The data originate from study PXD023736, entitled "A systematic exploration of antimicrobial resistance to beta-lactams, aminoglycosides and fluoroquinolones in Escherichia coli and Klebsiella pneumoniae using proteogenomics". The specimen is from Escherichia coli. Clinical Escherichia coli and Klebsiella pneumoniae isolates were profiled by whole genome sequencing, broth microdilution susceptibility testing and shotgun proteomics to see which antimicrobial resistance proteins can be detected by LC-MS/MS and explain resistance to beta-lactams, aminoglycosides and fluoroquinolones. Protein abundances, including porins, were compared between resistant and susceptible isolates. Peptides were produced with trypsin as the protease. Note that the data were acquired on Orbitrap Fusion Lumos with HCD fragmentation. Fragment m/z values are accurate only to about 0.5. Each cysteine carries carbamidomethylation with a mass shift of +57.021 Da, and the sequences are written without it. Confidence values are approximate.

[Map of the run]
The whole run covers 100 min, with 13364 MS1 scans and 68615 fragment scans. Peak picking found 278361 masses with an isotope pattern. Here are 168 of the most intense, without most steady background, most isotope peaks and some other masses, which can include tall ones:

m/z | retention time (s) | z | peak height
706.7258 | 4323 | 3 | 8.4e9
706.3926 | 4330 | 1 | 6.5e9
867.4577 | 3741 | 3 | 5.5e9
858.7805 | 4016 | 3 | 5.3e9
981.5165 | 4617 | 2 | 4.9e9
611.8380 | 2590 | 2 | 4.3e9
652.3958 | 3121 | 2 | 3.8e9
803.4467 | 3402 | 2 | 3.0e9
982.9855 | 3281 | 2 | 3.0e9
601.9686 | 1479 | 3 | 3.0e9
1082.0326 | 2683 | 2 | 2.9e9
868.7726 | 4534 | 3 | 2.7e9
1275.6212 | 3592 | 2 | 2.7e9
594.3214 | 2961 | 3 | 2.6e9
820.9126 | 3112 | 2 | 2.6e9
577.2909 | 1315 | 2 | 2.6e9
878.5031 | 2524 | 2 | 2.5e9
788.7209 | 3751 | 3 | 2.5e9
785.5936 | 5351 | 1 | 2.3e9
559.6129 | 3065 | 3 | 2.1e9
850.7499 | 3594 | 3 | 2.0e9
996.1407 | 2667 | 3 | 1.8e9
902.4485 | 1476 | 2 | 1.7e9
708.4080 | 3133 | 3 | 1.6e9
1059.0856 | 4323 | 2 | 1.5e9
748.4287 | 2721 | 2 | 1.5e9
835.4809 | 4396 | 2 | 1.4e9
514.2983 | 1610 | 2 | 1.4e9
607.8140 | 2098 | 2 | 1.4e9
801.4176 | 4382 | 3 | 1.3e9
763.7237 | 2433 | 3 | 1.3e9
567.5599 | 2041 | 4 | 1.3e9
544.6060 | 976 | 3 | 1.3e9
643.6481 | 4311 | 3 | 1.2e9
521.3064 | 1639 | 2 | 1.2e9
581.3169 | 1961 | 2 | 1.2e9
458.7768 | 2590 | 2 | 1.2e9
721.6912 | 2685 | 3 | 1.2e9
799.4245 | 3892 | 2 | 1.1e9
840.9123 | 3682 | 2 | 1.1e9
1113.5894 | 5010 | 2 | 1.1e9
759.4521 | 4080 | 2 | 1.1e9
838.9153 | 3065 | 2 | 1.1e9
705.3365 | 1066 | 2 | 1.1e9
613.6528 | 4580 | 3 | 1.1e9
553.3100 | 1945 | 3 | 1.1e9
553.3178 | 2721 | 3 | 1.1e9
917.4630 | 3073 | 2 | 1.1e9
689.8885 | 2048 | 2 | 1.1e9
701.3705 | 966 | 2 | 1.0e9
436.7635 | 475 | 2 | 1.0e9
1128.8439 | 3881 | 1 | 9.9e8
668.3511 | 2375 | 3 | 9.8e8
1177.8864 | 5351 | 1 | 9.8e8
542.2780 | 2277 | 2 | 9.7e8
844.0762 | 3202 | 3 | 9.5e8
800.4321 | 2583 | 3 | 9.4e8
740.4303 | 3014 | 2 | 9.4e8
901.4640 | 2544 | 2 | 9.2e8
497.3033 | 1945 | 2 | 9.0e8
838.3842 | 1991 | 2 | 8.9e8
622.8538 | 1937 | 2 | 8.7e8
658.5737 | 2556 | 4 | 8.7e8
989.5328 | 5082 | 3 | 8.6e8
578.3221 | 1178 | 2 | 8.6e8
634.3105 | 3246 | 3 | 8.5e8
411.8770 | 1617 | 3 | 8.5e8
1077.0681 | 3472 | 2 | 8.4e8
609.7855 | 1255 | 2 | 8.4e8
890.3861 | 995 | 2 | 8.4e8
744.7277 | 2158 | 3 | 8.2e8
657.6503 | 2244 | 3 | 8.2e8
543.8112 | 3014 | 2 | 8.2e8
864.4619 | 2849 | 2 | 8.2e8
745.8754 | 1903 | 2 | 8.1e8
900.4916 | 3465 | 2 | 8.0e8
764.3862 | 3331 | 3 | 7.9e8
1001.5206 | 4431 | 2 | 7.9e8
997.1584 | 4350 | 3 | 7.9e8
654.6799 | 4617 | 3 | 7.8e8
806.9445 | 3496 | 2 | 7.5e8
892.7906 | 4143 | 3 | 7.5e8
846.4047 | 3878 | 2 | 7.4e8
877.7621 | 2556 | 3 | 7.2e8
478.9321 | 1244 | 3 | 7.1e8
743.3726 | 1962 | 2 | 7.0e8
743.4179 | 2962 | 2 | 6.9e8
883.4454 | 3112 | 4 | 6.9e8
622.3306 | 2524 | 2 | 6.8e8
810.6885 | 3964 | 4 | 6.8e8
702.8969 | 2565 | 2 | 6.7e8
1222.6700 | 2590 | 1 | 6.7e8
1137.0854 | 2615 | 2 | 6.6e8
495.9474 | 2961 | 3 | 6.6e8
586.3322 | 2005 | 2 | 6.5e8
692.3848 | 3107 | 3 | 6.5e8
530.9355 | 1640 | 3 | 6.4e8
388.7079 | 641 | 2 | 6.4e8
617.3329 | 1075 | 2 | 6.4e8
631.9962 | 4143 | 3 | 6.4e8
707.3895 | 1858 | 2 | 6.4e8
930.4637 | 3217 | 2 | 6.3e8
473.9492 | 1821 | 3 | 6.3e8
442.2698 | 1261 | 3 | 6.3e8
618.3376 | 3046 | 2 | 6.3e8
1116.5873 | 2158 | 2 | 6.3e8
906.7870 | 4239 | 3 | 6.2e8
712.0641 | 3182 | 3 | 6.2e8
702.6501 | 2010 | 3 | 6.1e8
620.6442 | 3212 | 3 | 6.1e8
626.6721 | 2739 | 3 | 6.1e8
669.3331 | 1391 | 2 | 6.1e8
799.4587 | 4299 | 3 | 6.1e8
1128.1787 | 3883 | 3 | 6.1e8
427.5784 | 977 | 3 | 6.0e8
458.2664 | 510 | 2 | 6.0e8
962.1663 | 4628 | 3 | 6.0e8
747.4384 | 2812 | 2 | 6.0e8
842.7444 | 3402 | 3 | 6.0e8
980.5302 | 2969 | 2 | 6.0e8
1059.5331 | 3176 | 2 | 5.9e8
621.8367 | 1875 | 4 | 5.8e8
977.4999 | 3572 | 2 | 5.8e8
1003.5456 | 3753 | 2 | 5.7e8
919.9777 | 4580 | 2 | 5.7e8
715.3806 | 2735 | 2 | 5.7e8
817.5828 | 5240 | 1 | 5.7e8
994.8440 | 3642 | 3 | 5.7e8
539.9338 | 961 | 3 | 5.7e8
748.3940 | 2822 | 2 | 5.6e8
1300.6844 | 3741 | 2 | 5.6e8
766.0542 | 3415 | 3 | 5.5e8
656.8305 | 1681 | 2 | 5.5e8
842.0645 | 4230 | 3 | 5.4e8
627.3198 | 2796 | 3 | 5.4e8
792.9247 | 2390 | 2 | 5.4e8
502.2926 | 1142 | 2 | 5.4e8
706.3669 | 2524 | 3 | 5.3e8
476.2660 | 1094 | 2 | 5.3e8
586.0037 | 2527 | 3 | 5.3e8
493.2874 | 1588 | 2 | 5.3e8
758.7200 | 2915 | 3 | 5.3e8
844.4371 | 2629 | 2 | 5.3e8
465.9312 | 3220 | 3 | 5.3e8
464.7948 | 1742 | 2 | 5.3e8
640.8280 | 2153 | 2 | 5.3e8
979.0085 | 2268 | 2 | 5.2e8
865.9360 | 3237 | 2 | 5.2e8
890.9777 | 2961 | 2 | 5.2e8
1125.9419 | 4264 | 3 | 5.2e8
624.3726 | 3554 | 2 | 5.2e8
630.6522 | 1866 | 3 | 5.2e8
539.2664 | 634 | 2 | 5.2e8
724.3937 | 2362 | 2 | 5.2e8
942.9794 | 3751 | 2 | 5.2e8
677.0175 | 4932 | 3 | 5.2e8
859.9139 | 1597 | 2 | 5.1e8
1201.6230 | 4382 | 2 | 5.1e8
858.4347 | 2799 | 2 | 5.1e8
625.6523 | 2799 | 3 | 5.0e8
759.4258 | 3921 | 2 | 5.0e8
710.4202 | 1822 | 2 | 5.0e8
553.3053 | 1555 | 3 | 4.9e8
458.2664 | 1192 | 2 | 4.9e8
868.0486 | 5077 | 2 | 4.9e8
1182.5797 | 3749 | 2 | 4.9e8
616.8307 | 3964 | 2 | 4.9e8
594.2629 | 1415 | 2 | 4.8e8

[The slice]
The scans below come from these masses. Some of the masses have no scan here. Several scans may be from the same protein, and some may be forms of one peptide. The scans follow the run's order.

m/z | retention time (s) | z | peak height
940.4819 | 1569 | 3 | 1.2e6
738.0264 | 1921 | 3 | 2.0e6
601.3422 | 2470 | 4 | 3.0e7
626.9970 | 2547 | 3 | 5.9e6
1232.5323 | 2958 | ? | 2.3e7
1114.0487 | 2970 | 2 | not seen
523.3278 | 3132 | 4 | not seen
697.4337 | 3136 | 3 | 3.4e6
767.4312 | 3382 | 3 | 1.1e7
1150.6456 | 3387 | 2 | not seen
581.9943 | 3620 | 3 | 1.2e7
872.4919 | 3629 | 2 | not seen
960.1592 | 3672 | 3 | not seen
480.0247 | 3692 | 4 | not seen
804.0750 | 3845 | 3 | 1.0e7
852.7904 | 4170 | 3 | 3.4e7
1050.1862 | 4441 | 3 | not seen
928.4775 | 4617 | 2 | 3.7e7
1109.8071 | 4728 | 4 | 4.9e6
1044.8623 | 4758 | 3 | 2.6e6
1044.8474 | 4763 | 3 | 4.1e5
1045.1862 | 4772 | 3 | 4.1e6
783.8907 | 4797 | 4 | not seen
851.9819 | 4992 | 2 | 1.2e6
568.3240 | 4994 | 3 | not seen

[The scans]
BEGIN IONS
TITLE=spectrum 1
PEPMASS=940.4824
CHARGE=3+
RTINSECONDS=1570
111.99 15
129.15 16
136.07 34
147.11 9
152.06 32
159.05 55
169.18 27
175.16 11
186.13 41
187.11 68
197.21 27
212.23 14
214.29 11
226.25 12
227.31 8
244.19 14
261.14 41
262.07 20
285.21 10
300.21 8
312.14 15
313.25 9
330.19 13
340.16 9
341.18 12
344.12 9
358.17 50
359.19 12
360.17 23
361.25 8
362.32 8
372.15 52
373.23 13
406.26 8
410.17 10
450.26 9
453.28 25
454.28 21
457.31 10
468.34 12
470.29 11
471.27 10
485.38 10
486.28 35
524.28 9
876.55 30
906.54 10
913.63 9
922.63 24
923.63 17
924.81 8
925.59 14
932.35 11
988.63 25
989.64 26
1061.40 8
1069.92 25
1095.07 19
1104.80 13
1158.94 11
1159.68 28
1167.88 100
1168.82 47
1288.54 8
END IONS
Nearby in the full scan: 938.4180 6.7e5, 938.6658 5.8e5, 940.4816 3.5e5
Best hit: SVGQIPVYYSHLNTGRPYNADKPNK at M+1 [65%]; else SVGQIPVYYSHLNTGRPYN[Deamidated]ADKPNK [15%]; else SVGQIPVYYSHLN[Deamidated]TGRPYNADKPNK [10%]
Peaks accounted for (top candidate):
mz,ion
147.11,y(1)
261.14,y(2)
358.17,y(3)
486.28,y(4)
906.54,y(16)++
1069.92,y(18)++
1167.88,y(20)++
1288.54,y(22)++
187.11,b(2)
372.15,b(4)
485.38,b(5)
129.15,y(1)-H2O
340.16,y(3)-H2O
169.18,b(2)-H2O
159.05,a(2)
457.31,a(5)
341.18,y(3)-NH3 or b(7)++
136.07,Y immonium
359.19,y(3) 13C
373.23,b(4) 13C

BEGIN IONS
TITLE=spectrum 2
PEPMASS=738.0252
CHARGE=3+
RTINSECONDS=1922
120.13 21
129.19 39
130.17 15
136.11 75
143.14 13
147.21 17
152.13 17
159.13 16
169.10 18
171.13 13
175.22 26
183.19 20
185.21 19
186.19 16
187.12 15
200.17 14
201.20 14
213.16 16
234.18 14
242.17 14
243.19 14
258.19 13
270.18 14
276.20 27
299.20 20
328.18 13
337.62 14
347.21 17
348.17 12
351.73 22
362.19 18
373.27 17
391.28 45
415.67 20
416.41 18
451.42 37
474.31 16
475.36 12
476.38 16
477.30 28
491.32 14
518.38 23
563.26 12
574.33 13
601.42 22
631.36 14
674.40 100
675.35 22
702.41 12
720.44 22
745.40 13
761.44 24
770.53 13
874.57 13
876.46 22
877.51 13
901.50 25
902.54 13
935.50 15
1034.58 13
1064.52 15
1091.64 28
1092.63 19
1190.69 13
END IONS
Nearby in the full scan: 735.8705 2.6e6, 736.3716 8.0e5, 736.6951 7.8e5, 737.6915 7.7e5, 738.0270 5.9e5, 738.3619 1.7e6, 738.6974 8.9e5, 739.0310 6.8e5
Best hit: no peptide assigned

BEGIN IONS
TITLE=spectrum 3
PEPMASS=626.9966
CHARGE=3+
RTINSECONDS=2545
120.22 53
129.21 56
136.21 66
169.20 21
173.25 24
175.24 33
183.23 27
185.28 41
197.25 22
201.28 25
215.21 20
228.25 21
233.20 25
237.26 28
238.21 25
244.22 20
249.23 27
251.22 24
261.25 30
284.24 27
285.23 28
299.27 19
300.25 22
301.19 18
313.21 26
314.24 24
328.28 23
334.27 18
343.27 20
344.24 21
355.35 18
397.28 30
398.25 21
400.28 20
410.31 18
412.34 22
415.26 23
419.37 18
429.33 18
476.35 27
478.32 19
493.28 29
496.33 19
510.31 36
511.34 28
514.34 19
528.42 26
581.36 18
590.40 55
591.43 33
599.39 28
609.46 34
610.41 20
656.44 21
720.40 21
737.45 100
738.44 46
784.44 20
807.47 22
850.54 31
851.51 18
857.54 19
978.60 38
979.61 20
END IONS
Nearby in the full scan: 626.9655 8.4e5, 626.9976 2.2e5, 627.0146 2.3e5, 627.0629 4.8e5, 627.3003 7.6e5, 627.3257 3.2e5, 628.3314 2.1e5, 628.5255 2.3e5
Best hit: EMIKDGQVGAIFNTVTR [99%]
Peaks accounted for:
mz,ion
175.24,y(1)
476.35,y(4)
590.40,y(5)
737.45,y(6)
850.54,y(7)
978.60,y(9)
261.25,b(2)
720.40,y(6)-NH3
599.39,b(5)-H2O
784.44,b(7)-H2O
233.20,a(2)
120.22,F immonium
738.44,y(6) 13C
851.51,y(7) 13C
979.61,y(9) 13C

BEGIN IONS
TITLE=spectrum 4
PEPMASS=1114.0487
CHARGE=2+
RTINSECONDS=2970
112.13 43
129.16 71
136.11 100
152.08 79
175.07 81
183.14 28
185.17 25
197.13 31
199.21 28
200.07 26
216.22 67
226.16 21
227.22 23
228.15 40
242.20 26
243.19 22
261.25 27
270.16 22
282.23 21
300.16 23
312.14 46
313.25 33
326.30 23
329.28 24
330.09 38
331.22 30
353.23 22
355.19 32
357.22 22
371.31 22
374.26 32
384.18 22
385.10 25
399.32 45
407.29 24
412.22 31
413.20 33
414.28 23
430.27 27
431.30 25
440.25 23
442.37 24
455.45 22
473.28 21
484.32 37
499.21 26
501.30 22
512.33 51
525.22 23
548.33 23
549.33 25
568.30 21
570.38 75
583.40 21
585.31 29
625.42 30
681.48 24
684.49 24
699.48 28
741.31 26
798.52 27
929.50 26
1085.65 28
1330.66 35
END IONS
Best hit: QSDVVVAVVGEAQGMAHEASSR [90%]
Peaks accounted for:
mz,ion
175.07,y(1)
549.33,y(5)
1330.66,y(13)
216.22,b(2)
430.27,b(4)
699.48,b(7)
798.52,b(8)
199.21,b(2)-NH3
412.22,b(4)-H2O
413.20,b(4)-NH3
512.33,b(5)-NH3
681.48,b(7)-H2O
501.30,a(5)

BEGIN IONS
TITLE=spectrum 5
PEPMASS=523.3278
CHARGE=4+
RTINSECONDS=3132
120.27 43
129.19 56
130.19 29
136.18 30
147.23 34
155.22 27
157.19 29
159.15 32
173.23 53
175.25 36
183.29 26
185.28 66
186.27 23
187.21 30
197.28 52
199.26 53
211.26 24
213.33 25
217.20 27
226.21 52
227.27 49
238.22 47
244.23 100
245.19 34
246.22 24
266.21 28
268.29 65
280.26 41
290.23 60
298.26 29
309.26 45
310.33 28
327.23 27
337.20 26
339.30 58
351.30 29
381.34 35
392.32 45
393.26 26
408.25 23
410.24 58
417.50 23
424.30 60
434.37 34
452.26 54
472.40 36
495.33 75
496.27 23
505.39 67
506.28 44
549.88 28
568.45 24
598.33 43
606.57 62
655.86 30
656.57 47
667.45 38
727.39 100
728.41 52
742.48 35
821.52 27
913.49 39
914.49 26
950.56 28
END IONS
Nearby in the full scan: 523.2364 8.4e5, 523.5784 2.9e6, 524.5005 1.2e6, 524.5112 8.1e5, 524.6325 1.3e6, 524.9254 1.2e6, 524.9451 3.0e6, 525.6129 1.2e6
Best hit: ATGKPLVLVLMNGRPLALVK [90%]
Peaks accounted for:
mz,ion
147.23,y(1)
549.88,y(10)++
606.57,y(11)++
655.86,y(12)++
173.23,b(2)
568.45,b(6)
667.45,b(7)
129.19,y(1)-H2O
155.22,b(2)-H2O

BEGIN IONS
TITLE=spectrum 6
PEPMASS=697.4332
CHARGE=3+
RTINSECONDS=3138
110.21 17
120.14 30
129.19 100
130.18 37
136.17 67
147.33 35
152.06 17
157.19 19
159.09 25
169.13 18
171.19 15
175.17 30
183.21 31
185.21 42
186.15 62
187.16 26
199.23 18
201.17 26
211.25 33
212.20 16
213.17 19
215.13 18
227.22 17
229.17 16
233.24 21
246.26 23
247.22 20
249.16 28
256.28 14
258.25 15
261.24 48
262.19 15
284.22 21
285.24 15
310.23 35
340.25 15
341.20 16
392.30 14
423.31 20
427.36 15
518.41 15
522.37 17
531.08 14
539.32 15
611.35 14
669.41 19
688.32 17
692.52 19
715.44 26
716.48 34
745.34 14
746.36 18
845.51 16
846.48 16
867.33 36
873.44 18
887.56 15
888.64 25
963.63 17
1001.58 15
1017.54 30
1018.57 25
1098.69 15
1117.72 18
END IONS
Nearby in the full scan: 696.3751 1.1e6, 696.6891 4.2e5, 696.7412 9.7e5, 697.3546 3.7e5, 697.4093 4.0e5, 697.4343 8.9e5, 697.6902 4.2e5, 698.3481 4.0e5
Best hit: ATGKPLVLVLMNGRPLALVK [90%]
Peaks accounted for:
mz,ion
147.33,y(1)
246.26,y(2)
1098.69,y(10)
867.33,y(16)++
129.19,y(1)-H2O
229.17,y(2)-NH3
340.25,b(4)-H2O
963.63,b(19)-H2O++
341.20,b(4)-NH3 or y(3)-H2O
427.36,y(8)++ or a(5)

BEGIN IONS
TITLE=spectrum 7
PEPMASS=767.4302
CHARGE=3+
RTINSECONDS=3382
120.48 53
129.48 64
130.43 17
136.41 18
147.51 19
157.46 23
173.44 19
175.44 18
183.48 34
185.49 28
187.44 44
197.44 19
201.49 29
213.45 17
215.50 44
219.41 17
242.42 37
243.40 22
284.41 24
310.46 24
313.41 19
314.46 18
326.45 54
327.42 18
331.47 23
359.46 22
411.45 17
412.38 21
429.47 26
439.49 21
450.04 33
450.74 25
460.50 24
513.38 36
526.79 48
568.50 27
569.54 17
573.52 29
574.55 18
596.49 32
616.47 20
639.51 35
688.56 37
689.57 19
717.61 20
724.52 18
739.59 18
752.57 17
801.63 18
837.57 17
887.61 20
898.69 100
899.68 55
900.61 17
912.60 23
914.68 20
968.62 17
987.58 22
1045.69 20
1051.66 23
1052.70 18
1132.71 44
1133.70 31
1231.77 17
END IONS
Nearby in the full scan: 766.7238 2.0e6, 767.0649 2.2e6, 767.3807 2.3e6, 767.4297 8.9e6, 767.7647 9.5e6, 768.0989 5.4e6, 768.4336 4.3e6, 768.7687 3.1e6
Best hit: ITLKPGETQTVSFPIDIEALK [99%]
Peaks accounted for:
mz,ion
331.47,y(3)
460.50,y(4)
573.52,y(5)
688.56,y(6)
801.63,y(7)
898.69,y(8)
450.04,y(8)++
1045.69,y(9)
1132.71,y(10)
1231.77,y(11)
616.47,y(11)++
739.59,b(7)
968.62,b(9)
242.42,y(2)-H2O
313.41,y(3)-H2O
689.57,y(6) 13C
899.68,y(8) 13C
1133.70,y(10) 13C

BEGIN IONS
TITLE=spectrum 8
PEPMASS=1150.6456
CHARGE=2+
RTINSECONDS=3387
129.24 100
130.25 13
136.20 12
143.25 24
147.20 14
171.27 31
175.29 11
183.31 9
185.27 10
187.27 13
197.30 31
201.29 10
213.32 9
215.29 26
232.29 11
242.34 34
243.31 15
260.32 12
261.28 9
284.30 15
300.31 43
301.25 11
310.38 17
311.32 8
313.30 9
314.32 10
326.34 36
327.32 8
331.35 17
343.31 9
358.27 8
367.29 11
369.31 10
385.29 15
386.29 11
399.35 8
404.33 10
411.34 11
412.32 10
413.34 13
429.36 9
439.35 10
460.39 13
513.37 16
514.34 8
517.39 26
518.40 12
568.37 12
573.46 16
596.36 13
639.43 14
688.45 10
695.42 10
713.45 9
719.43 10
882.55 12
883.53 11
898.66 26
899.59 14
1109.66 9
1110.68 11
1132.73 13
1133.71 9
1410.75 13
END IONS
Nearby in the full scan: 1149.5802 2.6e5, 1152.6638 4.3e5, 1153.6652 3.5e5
Same neutral mass as scan 7, at another charge and at about the same time. Shared peaks include that scan's y(3), y(4), y(5), y(6), y(8) and y(10).
Best hit: ITLKPGETQTVSFPIDIEALK [90%]
Peaks accounted for:
mz,ion
147.20,y(1)
260.32,y(2)
331.35,y(3)
460.39,y(4)
573.46,y(5)
688.45,y(6)
898.66,y(8)
1132.73,y(10)
215.29,b(2)
129.24,y(1)-H2O
242.34,y(2)-H2O
313.30,y(3)-H2O
314.32,y(3)-NH3
197.30,b(2)-H2O
310.38,b(3)-H2O
439.35,b(4)-NH3
187.27,a(2)
300.31,a(3)
899.59,y(8) 13C
1133.71,y(10) 13C

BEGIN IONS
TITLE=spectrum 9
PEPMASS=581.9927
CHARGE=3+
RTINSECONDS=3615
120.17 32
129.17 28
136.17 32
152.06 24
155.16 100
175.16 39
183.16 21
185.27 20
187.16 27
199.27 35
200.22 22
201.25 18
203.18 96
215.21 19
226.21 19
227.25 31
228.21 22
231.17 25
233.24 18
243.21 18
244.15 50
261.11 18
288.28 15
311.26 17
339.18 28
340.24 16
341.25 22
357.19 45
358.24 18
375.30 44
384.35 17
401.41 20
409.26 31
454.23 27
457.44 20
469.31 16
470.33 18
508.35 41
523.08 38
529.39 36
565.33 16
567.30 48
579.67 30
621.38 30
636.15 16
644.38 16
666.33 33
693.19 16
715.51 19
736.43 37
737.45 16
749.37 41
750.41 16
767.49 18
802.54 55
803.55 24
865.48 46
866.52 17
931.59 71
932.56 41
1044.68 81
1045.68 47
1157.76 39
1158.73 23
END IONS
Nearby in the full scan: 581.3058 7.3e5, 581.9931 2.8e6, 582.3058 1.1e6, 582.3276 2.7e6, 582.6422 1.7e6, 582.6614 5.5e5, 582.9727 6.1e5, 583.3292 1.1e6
Best hit: VMENLLLESADKLLR [99%]
Peaks accounted for:
mz,ion
175.16,y(1)
288.28,y(2)
401.41,y(3)
529.39,y(4)
644.38,y(5)
715.51,y(6)
802.54,y(7)
931.59,y(8)
311.26,y(8)+++
1044.68,y(9)
523.08,y(9)++
1157.76,y(10)
579.67,y(10)++
636.15,y(11)++
693.19,y(12)++
231.17,b(2)
384.35,y(3)-NH3
457.44,y(8)-H2O++
203.18,a(2)
803.55,y(7) 13C
932.56,y(8) 13C
1045.68,y(9) 13C
1158.73,y(10) 13C

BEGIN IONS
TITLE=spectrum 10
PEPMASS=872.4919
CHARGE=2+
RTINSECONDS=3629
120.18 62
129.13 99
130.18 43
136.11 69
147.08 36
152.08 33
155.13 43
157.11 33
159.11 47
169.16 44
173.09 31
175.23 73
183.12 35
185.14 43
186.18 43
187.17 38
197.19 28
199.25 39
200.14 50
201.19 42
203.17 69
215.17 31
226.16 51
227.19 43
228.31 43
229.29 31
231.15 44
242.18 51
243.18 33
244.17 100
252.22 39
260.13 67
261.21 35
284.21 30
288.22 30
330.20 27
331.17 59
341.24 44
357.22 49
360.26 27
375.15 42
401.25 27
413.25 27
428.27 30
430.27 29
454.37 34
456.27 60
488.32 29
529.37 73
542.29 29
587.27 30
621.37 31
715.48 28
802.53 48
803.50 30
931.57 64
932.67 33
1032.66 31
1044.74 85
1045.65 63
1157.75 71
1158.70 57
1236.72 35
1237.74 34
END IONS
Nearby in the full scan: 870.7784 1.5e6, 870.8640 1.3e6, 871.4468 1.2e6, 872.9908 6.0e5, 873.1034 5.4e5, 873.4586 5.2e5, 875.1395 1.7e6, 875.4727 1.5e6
Same neutral mass as scan 9, at another charge and at about the same time. Shared peaks include scan 9's y(2), y(3), y(4), y(6), y(7), y(8), y(9) and y(10).
Best hit: VMENLLLESADKLLR [99%]
Peaks accounted for:
mz,ion
175.23,y(1)
288.22,y(2)
401.25,y(3)
529.37,y(4)
715.48,y(6)
802.53,y(7)
931.57,y(8)
1044.74,y(9)
1157.75,y(10)
231.15,b(2)
360.26,b(3)
587.27,b(5)
157.11,y(1)-H2O
456.27,b(4)-H2O
203.17,a(2)
803.50,y(7) 13C
932.67,y(8) 13C
1045.65,y(9) 13C
1158.70,y(10) 13C

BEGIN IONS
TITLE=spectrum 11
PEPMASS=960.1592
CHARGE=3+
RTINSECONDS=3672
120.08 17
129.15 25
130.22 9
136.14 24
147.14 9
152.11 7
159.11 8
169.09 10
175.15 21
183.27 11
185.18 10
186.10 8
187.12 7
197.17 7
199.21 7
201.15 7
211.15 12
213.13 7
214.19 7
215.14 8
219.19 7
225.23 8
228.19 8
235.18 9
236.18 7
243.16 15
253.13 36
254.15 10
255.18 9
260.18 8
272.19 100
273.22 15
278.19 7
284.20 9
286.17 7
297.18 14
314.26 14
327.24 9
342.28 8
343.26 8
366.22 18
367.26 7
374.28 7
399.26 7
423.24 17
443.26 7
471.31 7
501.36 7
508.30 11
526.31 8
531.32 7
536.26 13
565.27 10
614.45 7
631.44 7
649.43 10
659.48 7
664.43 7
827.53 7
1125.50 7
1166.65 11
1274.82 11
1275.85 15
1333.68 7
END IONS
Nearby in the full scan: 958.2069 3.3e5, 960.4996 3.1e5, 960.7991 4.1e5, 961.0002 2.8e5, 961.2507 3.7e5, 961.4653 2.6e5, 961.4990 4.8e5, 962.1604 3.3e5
Best hit: GANVTSDKGIIDFLNQYEEAVKVDPR [90%]
Peaks accounted for:
mz,ion
175.15,y(1)
272.19,y(2)
614.45,y(5)
1333.68,y(11)
129.15,b(2)
243.16,b(3)
342.28,b(4)
443.26,b(5)
225.23,b(3)-H2O
215.14,a(3)
120.08,F immonium
136.14,Y immonium

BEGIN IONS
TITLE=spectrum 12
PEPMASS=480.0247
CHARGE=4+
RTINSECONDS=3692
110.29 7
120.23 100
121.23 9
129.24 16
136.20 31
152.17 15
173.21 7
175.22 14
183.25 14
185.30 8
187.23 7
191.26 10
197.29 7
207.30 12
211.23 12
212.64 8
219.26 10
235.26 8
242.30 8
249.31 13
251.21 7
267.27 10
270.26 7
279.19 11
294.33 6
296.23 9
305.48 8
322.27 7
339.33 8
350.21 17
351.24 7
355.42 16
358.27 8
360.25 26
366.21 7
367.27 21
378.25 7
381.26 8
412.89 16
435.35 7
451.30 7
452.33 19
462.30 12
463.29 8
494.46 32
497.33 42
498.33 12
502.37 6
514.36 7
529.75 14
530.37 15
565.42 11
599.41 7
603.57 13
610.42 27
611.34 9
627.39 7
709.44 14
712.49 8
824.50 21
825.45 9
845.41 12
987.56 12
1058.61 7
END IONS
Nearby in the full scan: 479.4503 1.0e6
Best hit: LKIPLFFAYDVLHGQR [99%]
Peaks accounted for:
mz,ion
175.22,y(1)
152.17,y(2)++
360.25,y(3)
497.33,y(4)
249.31,y(4)++
610.42,y(5)
709.44,y(6)
824.50,y(7)
412.89,y(7)++
987.56,y(8)
494.46,y(8)++
1058.61,y(9)
529.75,y(9)++
603.57,y(10)++
242.30,b(2)
452.33,b(4)
565.42,b(5)
712.49,b(6)
435.35,b(4)-NH3
355.42,b(3) or y(6)++
120.23,F immonium
136.20,Y immonium
498.33,y(4) 13C
611.34,y(5) 13C
825.45,y(7) 13C

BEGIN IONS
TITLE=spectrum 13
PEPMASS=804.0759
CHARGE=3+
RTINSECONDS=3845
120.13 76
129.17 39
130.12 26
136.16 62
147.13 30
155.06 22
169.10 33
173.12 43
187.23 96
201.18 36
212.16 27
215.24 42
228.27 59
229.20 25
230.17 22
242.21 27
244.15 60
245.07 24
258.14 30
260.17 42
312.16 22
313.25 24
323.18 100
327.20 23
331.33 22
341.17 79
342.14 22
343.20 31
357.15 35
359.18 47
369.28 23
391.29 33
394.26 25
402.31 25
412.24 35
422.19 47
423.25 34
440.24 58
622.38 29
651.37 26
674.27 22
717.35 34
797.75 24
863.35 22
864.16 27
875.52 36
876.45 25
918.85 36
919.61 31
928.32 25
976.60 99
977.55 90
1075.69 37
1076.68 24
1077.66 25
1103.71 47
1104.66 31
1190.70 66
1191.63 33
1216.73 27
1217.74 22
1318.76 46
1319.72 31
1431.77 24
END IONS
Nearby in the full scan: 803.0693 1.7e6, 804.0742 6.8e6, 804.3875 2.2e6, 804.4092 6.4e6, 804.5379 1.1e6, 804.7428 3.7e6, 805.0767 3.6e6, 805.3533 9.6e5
Best hit: EGATVVQMYLQDVTASMSRPVK [99%]
Peaks accounted for:
mz,ion
147.13,y(1)
343.20,y(3)
717.35,y(6)
875.52,y(8)
976.60,y(9)
1075.69,y(10)
1190.70,y(11)
1318.76,y(12)
1431.77,y(13)
863.35,y(15)++
187.23,b(2)
258.14,b(3)
359.18,b(4)
129.17,y(1)-H2O
228.27,y(2)-H2O
169.10,b(2)-H2O
341.17,b(4)-H2O
331.33,a(4)
440.24,b(5)-H2O or y(12)+++
136.16,Y immonium
876.45,y(8) 13C
1076.68,y(10) 13C
1191.63,y(11) 13C
1319.72,y(12) 13C

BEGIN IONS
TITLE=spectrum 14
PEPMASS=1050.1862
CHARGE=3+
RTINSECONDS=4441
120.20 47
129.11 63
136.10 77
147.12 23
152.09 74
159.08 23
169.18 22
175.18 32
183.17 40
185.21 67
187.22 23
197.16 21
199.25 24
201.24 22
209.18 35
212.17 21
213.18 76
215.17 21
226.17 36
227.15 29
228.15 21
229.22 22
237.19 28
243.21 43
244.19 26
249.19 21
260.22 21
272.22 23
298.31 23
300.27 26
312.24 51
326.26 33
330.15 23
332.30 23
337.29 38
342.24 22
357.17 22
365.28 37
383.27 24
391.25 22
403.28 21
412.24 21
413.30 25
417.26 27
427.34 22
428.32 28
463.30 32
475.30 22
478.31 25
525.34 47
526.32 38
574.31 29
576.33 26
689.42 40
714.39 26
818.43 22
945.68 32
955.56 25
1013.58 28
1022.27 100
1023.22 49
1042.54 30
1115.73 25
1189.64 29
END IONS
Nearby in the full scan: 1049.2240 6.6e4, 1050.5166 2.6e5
Best hit: LVIECTGM[Oxidation]ADPGPIIQTFFSHEILCQR [90%]
Peaks accounted for:
mz,ion
175.18,y(1)
152.09,y(2)++
463.30,y(3)
576.33,y(4)
689.42,y(5)
818.43,y(6)
955.56,y(7)
478.31,y(7)++
1042.54,y(8)
1189.64,y(9)
1022.27,y(17)++
213.18,b(2)
326.26,b(3)
185.21,a(2)
298.31,a(3)
427.34,a(4)
120.20,F immonium

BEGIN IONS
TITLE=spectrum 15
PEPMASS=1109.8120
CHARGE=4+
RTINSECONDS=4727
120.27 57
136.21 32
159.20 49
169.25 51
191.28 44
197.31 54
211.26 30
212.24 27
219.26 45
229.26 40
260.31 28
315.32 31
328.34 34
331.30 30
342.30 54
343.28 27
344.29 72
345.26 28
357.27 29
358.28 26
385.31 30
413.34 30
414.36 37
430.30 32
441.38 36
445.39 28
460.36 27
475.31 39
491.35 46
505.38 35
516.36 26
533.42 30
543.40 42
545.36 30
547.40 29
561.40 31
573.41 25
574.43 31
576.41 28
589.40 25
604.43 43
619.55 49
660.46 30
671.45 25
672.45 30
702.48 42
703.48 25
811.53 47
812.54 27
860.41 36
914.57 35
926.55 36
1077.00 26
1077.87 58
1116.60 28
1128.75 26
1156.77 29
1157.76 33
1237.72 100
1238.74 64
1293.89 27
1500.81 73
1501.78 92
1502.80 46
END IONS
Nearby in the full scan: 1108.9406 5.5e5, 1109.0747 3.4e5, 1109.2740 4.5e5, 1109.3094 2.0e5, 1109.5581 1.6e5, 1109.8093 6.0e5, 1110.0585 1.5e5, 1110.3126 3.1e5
Best hit: none found

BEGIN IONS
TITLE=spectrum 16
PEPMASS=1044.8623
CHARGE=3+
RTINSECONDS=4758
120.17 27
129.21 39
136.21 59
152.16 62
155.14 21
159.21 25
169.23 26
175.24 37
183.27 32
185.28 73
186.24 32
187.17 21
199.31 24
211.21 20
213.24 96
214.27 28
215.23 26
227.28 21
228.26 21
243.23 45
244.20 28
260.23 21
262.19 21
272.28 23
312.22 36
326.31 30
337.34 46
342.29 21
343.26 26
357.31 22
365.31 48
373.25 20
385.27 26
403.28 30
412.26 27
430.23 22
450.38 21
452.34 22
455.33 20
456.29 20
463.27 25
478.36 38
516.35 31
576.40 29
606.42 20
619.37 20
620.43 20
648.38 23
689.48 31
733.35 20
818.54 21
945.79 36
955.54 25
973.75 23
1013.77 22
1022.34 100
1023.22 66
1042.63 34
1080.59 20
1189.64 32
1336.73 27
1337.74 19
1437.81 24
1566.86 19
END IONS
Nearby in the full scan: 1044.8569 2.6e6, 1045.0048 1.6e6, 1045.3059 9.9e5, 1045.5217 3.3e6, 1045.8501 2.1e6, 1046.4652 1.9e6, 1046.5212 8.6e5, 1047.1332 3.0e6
Against scan 14, the neutral mass is about 15.97 Da lighter. Recurring here: that scan's y(4), y(5), y(6), y(7), y(7)++, y(8), y(9) and y(17)++.
Best hit: LVIECTGMADPGPIIQTFFSHEILCQR [90%]
Peaks accounted for:
mz,ion
175.24,y(1)
152.16,y(2)++
463.27,y(3)
576.40,y(4)
689.48,y(5)
818.54,y(6)
955.54,y(7)
478.36,y(7)++
1042.63,y(8)
1189.64,y(9)
1336.73,y(10)
1437.81,y(11)
973.75,y(16)++
1022.34,y(17)++
213.24,b(2)
326.31,b(3)
455.33,b(4)
1080.59,b(20)-H2O++
185.28,a(2)
120.17,F immonium
1337.74,y(10) 13C

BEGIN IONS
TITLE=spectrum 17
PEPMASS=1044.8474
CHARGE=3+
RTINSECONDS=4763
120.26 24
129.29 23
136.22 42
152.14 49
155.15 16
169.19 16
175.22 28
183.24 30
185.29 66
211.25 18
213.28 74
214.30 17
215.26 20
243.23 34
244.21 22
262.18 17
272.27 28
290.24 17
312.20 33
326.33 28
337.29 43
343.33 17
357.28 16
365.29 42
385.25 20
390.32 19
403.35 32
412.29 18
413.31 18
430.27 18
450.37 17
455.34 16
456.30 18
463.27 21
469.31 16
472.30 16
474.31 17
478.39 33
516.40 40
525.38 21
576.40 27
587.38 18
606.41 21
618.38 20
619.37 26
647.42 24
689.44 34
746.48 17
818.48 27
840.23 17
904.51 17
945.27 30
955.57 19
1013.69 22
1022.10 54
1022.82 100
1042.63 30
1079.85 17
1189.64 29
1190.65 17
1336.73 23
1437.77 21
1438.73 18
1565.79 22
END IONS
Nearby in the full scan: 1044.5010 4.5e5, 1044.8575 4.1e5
Same precursor as scan 16 and at about the same time. Shared peaks include scan 16's y(6), y(7), y(7)++, y(8), y(9), y(10), y(11) and y(17)++.
Best hit: LVIECTGMADPGPIIQTFFSHEILCQR [99%]
Peaks accounted for:
mz,ion
175.22,y(1)
152.14,y(2)++
463.27,y(3)
576.40,y(4)
689.44,y(5)
818.48,y(6)
955.57,y(7)
478.39,y(7)++
1042.63,y(8)
1189.64,y(9)
1336.73,y(10)
1437.77,y(11)
1565.79,y(12)
945.27,y(15)++
1022.10,y(17)++
1079.85,y(18)++
213.28,b(2)
326.33,b(3)
455.34,b(4)
904.51,b(8)
185.29,a(2)
587.38,a(5)
840.23,y(13)++ or y(22)+++
120.26,F immonium
1190.65,y(9) 13C
1438.73,y(11) 13C

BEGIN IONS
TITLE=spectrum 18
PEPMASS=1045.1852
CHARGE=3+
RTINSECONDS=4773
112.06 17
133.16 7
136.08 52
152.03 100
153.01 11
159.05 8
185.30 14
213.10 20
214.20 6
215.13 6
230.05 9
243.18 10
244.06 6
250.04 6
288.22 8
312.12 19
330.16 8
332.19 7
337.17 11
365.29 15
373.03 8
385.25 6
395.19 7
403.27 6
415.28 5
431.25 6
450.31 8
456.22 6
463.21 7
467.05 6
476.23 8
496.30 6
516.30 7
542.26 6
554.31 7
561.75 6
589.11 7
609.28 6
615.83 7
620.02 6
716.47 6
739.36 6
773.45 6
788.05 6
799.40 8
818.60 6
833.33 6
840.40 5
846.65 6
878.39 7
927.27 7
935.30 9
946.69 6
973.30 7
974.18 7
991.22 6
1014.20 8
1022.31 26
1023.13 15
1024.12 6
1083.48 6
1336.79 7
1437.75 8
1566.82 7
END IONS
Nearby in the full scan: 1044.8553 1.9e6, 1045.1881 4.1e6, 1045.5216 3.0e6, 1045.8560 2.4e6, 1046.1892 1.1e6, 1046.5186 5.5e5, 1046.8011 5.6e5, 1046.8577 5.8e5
Best hit: LVIECTGMADPGPIIQTFFSHEILCQR at M+1 [75%]; else LVIECTGMADPGPIIQ[Deamidated]TFFSHEILCQR [10%]
Peaks accounted for (top candidate):
mz,ion
152.03,y(2)++
463.21,y(3)
818.60,y(6)
1336.79,y(10)
1437.75,y(11)
1022.31,y(17)++
213.10,b(2)
716.47,b(6)
773.45,b(7)
185.30,a(2)

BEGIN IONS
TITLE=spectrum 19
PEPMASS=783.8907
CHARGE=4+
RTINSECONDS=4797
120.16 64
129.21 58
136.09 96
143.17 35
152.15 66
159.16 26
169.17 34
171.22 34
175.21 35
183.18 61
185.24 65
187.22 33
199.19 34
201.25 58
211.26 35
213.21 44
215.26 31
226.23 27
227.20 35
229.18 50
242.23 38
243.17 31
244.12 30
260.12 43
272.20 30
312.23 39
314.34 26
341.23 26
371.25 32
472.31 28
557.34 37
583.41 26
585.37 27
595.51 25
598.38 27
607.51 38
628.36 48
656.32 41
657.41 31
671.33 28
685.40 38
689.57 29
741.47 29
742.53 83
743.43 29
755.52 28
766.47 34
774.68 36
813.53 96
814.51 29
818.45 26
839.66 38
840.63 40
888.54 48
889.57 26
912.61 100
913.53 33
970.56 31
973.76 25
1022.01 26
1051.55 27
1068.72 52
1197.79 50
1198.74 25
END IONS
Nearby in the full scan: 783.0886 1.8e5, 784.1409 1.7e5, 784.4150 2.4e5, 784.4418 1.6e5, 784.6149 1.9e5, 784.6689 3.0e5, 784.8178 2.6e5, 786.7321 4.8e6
Same neutral mass as scan 17, at another charge. Shared peaks include that scan's b(2), y(1), y(5), y(6) and y(17)++.
Best hit: LVIECTGMADPGPIIQTFFSHEILCQR [90%]
Peaks accounted for:
mz,ion
175.21,y(1)
689.57,y(5)
818.45,y(6)
595.51,y(9)++
973.76,y(16)++
1022.01,y(17)++
213.21,b(2)
755.52,b(7)-H2O
185.24,a(2)
598.38,y(14)+++ or b(5)-NH3
671.33,b(13)++ or y(5)-H2O
839.66,b(16)-H2O++ or y(13)++
120.16,F immonium

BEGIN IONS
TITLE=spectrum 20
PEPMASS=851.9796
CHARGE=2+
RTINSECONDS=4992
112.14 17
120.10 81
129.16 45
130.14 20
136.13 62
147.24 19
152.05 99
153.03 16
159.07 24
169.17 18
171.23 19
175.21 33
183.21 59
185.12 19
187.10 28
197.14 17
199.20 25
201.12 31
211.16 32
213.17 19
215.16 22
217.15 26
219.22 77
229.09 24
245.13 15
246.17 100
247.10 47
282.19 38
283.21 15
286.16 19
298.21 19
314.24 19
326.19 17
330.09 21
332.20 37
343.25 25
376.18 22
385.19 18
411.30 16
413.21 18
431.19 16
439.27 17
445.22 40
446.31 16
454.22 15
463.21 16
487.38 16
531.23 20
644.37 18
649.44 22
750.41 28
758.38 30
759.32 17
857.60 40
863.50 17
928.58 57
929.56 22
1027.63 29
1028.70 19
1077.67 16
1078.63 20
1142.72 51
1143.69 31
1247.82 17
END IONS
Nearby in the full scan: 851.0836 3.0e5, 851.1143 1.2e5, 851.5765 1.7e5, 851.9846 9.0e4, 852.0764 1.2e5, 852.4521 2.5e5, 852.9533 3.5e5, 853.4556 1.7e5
Best hit: MNPIAVTLLTGFLGAGK [99%]
Peaks accounted for:
mz,ion
147.24,y(1)
332.20,y(4)
445.22,y(5)
649.44,y(7)
750.41,y(8)
863.50,y(9)
1077.67,y(11)
1247.82,y(13)
246.17,b(2)
343.25,b(3)
129.16,y(1)-H2O
187.10,y(2)-NH3
314.24,y(4)-H2O
229.09,b(2)-NH3
326.19,b(3)-NH3
439.27,b(4)-NH3
120.10,F immonium
446.31,y(5) 13C

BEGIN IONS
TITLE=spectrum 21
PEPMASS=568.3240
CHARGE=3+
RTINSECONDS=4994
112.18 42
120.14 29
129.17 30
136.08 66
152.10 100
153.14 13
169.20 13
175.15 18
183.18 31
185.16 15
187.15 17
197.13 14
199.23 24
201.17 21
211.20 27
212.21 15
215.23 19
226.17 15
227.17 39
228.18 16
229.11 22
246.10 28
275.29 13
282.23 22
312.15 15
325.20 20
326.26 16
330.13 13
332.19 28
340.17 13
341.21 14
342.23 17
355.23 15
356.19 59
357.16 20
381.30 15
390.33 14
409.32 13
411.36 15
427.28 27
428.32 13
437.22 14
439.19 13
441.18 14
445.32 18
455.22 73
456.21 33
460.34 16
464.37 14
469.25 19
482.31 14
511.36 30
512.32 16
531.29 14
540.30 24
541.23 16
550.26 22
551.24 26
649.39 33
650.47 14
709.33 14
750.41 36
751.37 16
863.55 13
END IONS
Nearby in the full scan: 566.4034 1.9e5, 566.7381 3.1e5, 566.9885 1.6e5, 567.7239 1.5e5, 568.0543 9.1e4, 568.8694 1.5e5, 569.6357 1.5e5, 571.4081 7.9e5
Same neutral mass as scan 20, at another charge and at about the same time. Shared peaks include scan 20's b(2), y(4), y(5), y(7) and y(9).
Best hit: MNPIAVTLLTGFLGAGK [99%]
Peaks accounted for:
mz,ion
275.29,y(3)
332.19,y(4)
445.32,y(5)
649.39,y(7)
863.55,y(9)
246.10,b(2)
129.17,y(1)-H2O
427.28,y(5)-H2O
439.19,b(4)-NH3
709.33,b(7)-H2O
325.20,y(7)++ or b(3)-H2O
750.41,y(8) or b(15)++
120.14,F immonium
650.47,y(7) 13C

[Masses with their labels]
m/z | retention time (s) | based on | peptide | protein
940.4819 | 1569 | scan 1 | SVGQIPVYYSHLNTGRPYNADKPNK at M+1 (uncertain) | bglX
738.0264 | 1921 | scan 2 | not assigned | -
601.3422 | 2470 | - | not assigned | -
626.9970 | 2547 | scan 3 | EMIKDGQVGAIFNTVTR | bglX
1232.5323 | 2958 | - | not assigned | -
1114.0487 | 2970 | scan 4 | QSDVVVAVVGEAQGMAHEASSR | bglX
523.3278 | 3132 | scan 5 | ATGKPLVLVLMNGRPLALVK | bglX
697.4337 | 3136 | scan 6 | ATGKPLVLVLMNGRPLALVK | bglX
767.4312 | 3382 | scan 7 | ITLKPGETQTVSFPIDIEALK | bglX
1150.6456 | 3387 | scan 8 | ITLKPGETQTVSFPIDIEALK | bglX
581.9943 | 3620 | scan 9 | VMENLLLESADKLLR | yjiA
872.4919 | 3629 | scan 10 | VMENLLLESADKLLR | yjiA
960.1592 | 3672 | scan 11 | GANVTSDKGIIDFLNQYEEAVKVDPR | bglX
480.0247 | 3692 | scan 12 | LKIPLFFAYDVLHGQR | bglX
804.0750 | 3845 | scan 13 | EGATVVQMYLQDVTASMSRPVK | bglX
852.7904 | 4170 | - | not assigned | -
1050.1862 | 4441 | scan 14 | LVIECTGM[Oxidation]ADPGPIIQTFFSHEILCQR | a variant or close relative of yjiA
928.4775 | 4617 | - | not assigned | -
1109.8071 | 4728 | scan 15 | not assigned | -
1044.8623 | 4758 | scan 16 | LVIECTGMADPGPIIQTFFSHEILCQR | a variant or close relative of yjiA
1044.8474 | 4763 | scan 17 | LVIECTGMADPGPIIQTFFSHEILCQR | a variant or close relative of yjiA
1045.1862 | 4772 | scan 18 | LVIECTGMADPGPIIQTFFSHEILCQR at M+1 (uncertain) | a variant or close relative of yjiA
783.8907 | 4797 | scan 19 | LVIECTGMADPGPIIQTFFSHEILCQR | a variant or close relative of yjiA
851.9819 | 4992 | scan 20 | MNPIAVTLLTGFLGAGK | yjiA
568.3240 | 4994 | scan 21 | MNPIAVTLLTGFLGAGK | yjiA

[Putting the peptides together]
- Scans 1, 3, 4, 5, 6, 7, 8, 11, 12 and 13: 8 peptides of Periplasmic beta-glucosidase (bglX, P33363). These scans cover residues 70-86, 102-117, 461-486, 501-522, 540-559, 602-626, 682-703 and 711-731 of its 765 residues.
- Scans 9, 10, 14, 16, 17, 18, 19, 20 and 21: 3 peptides of Zinc chaperone YjiA (yjiA, P24203) or of its close relatives.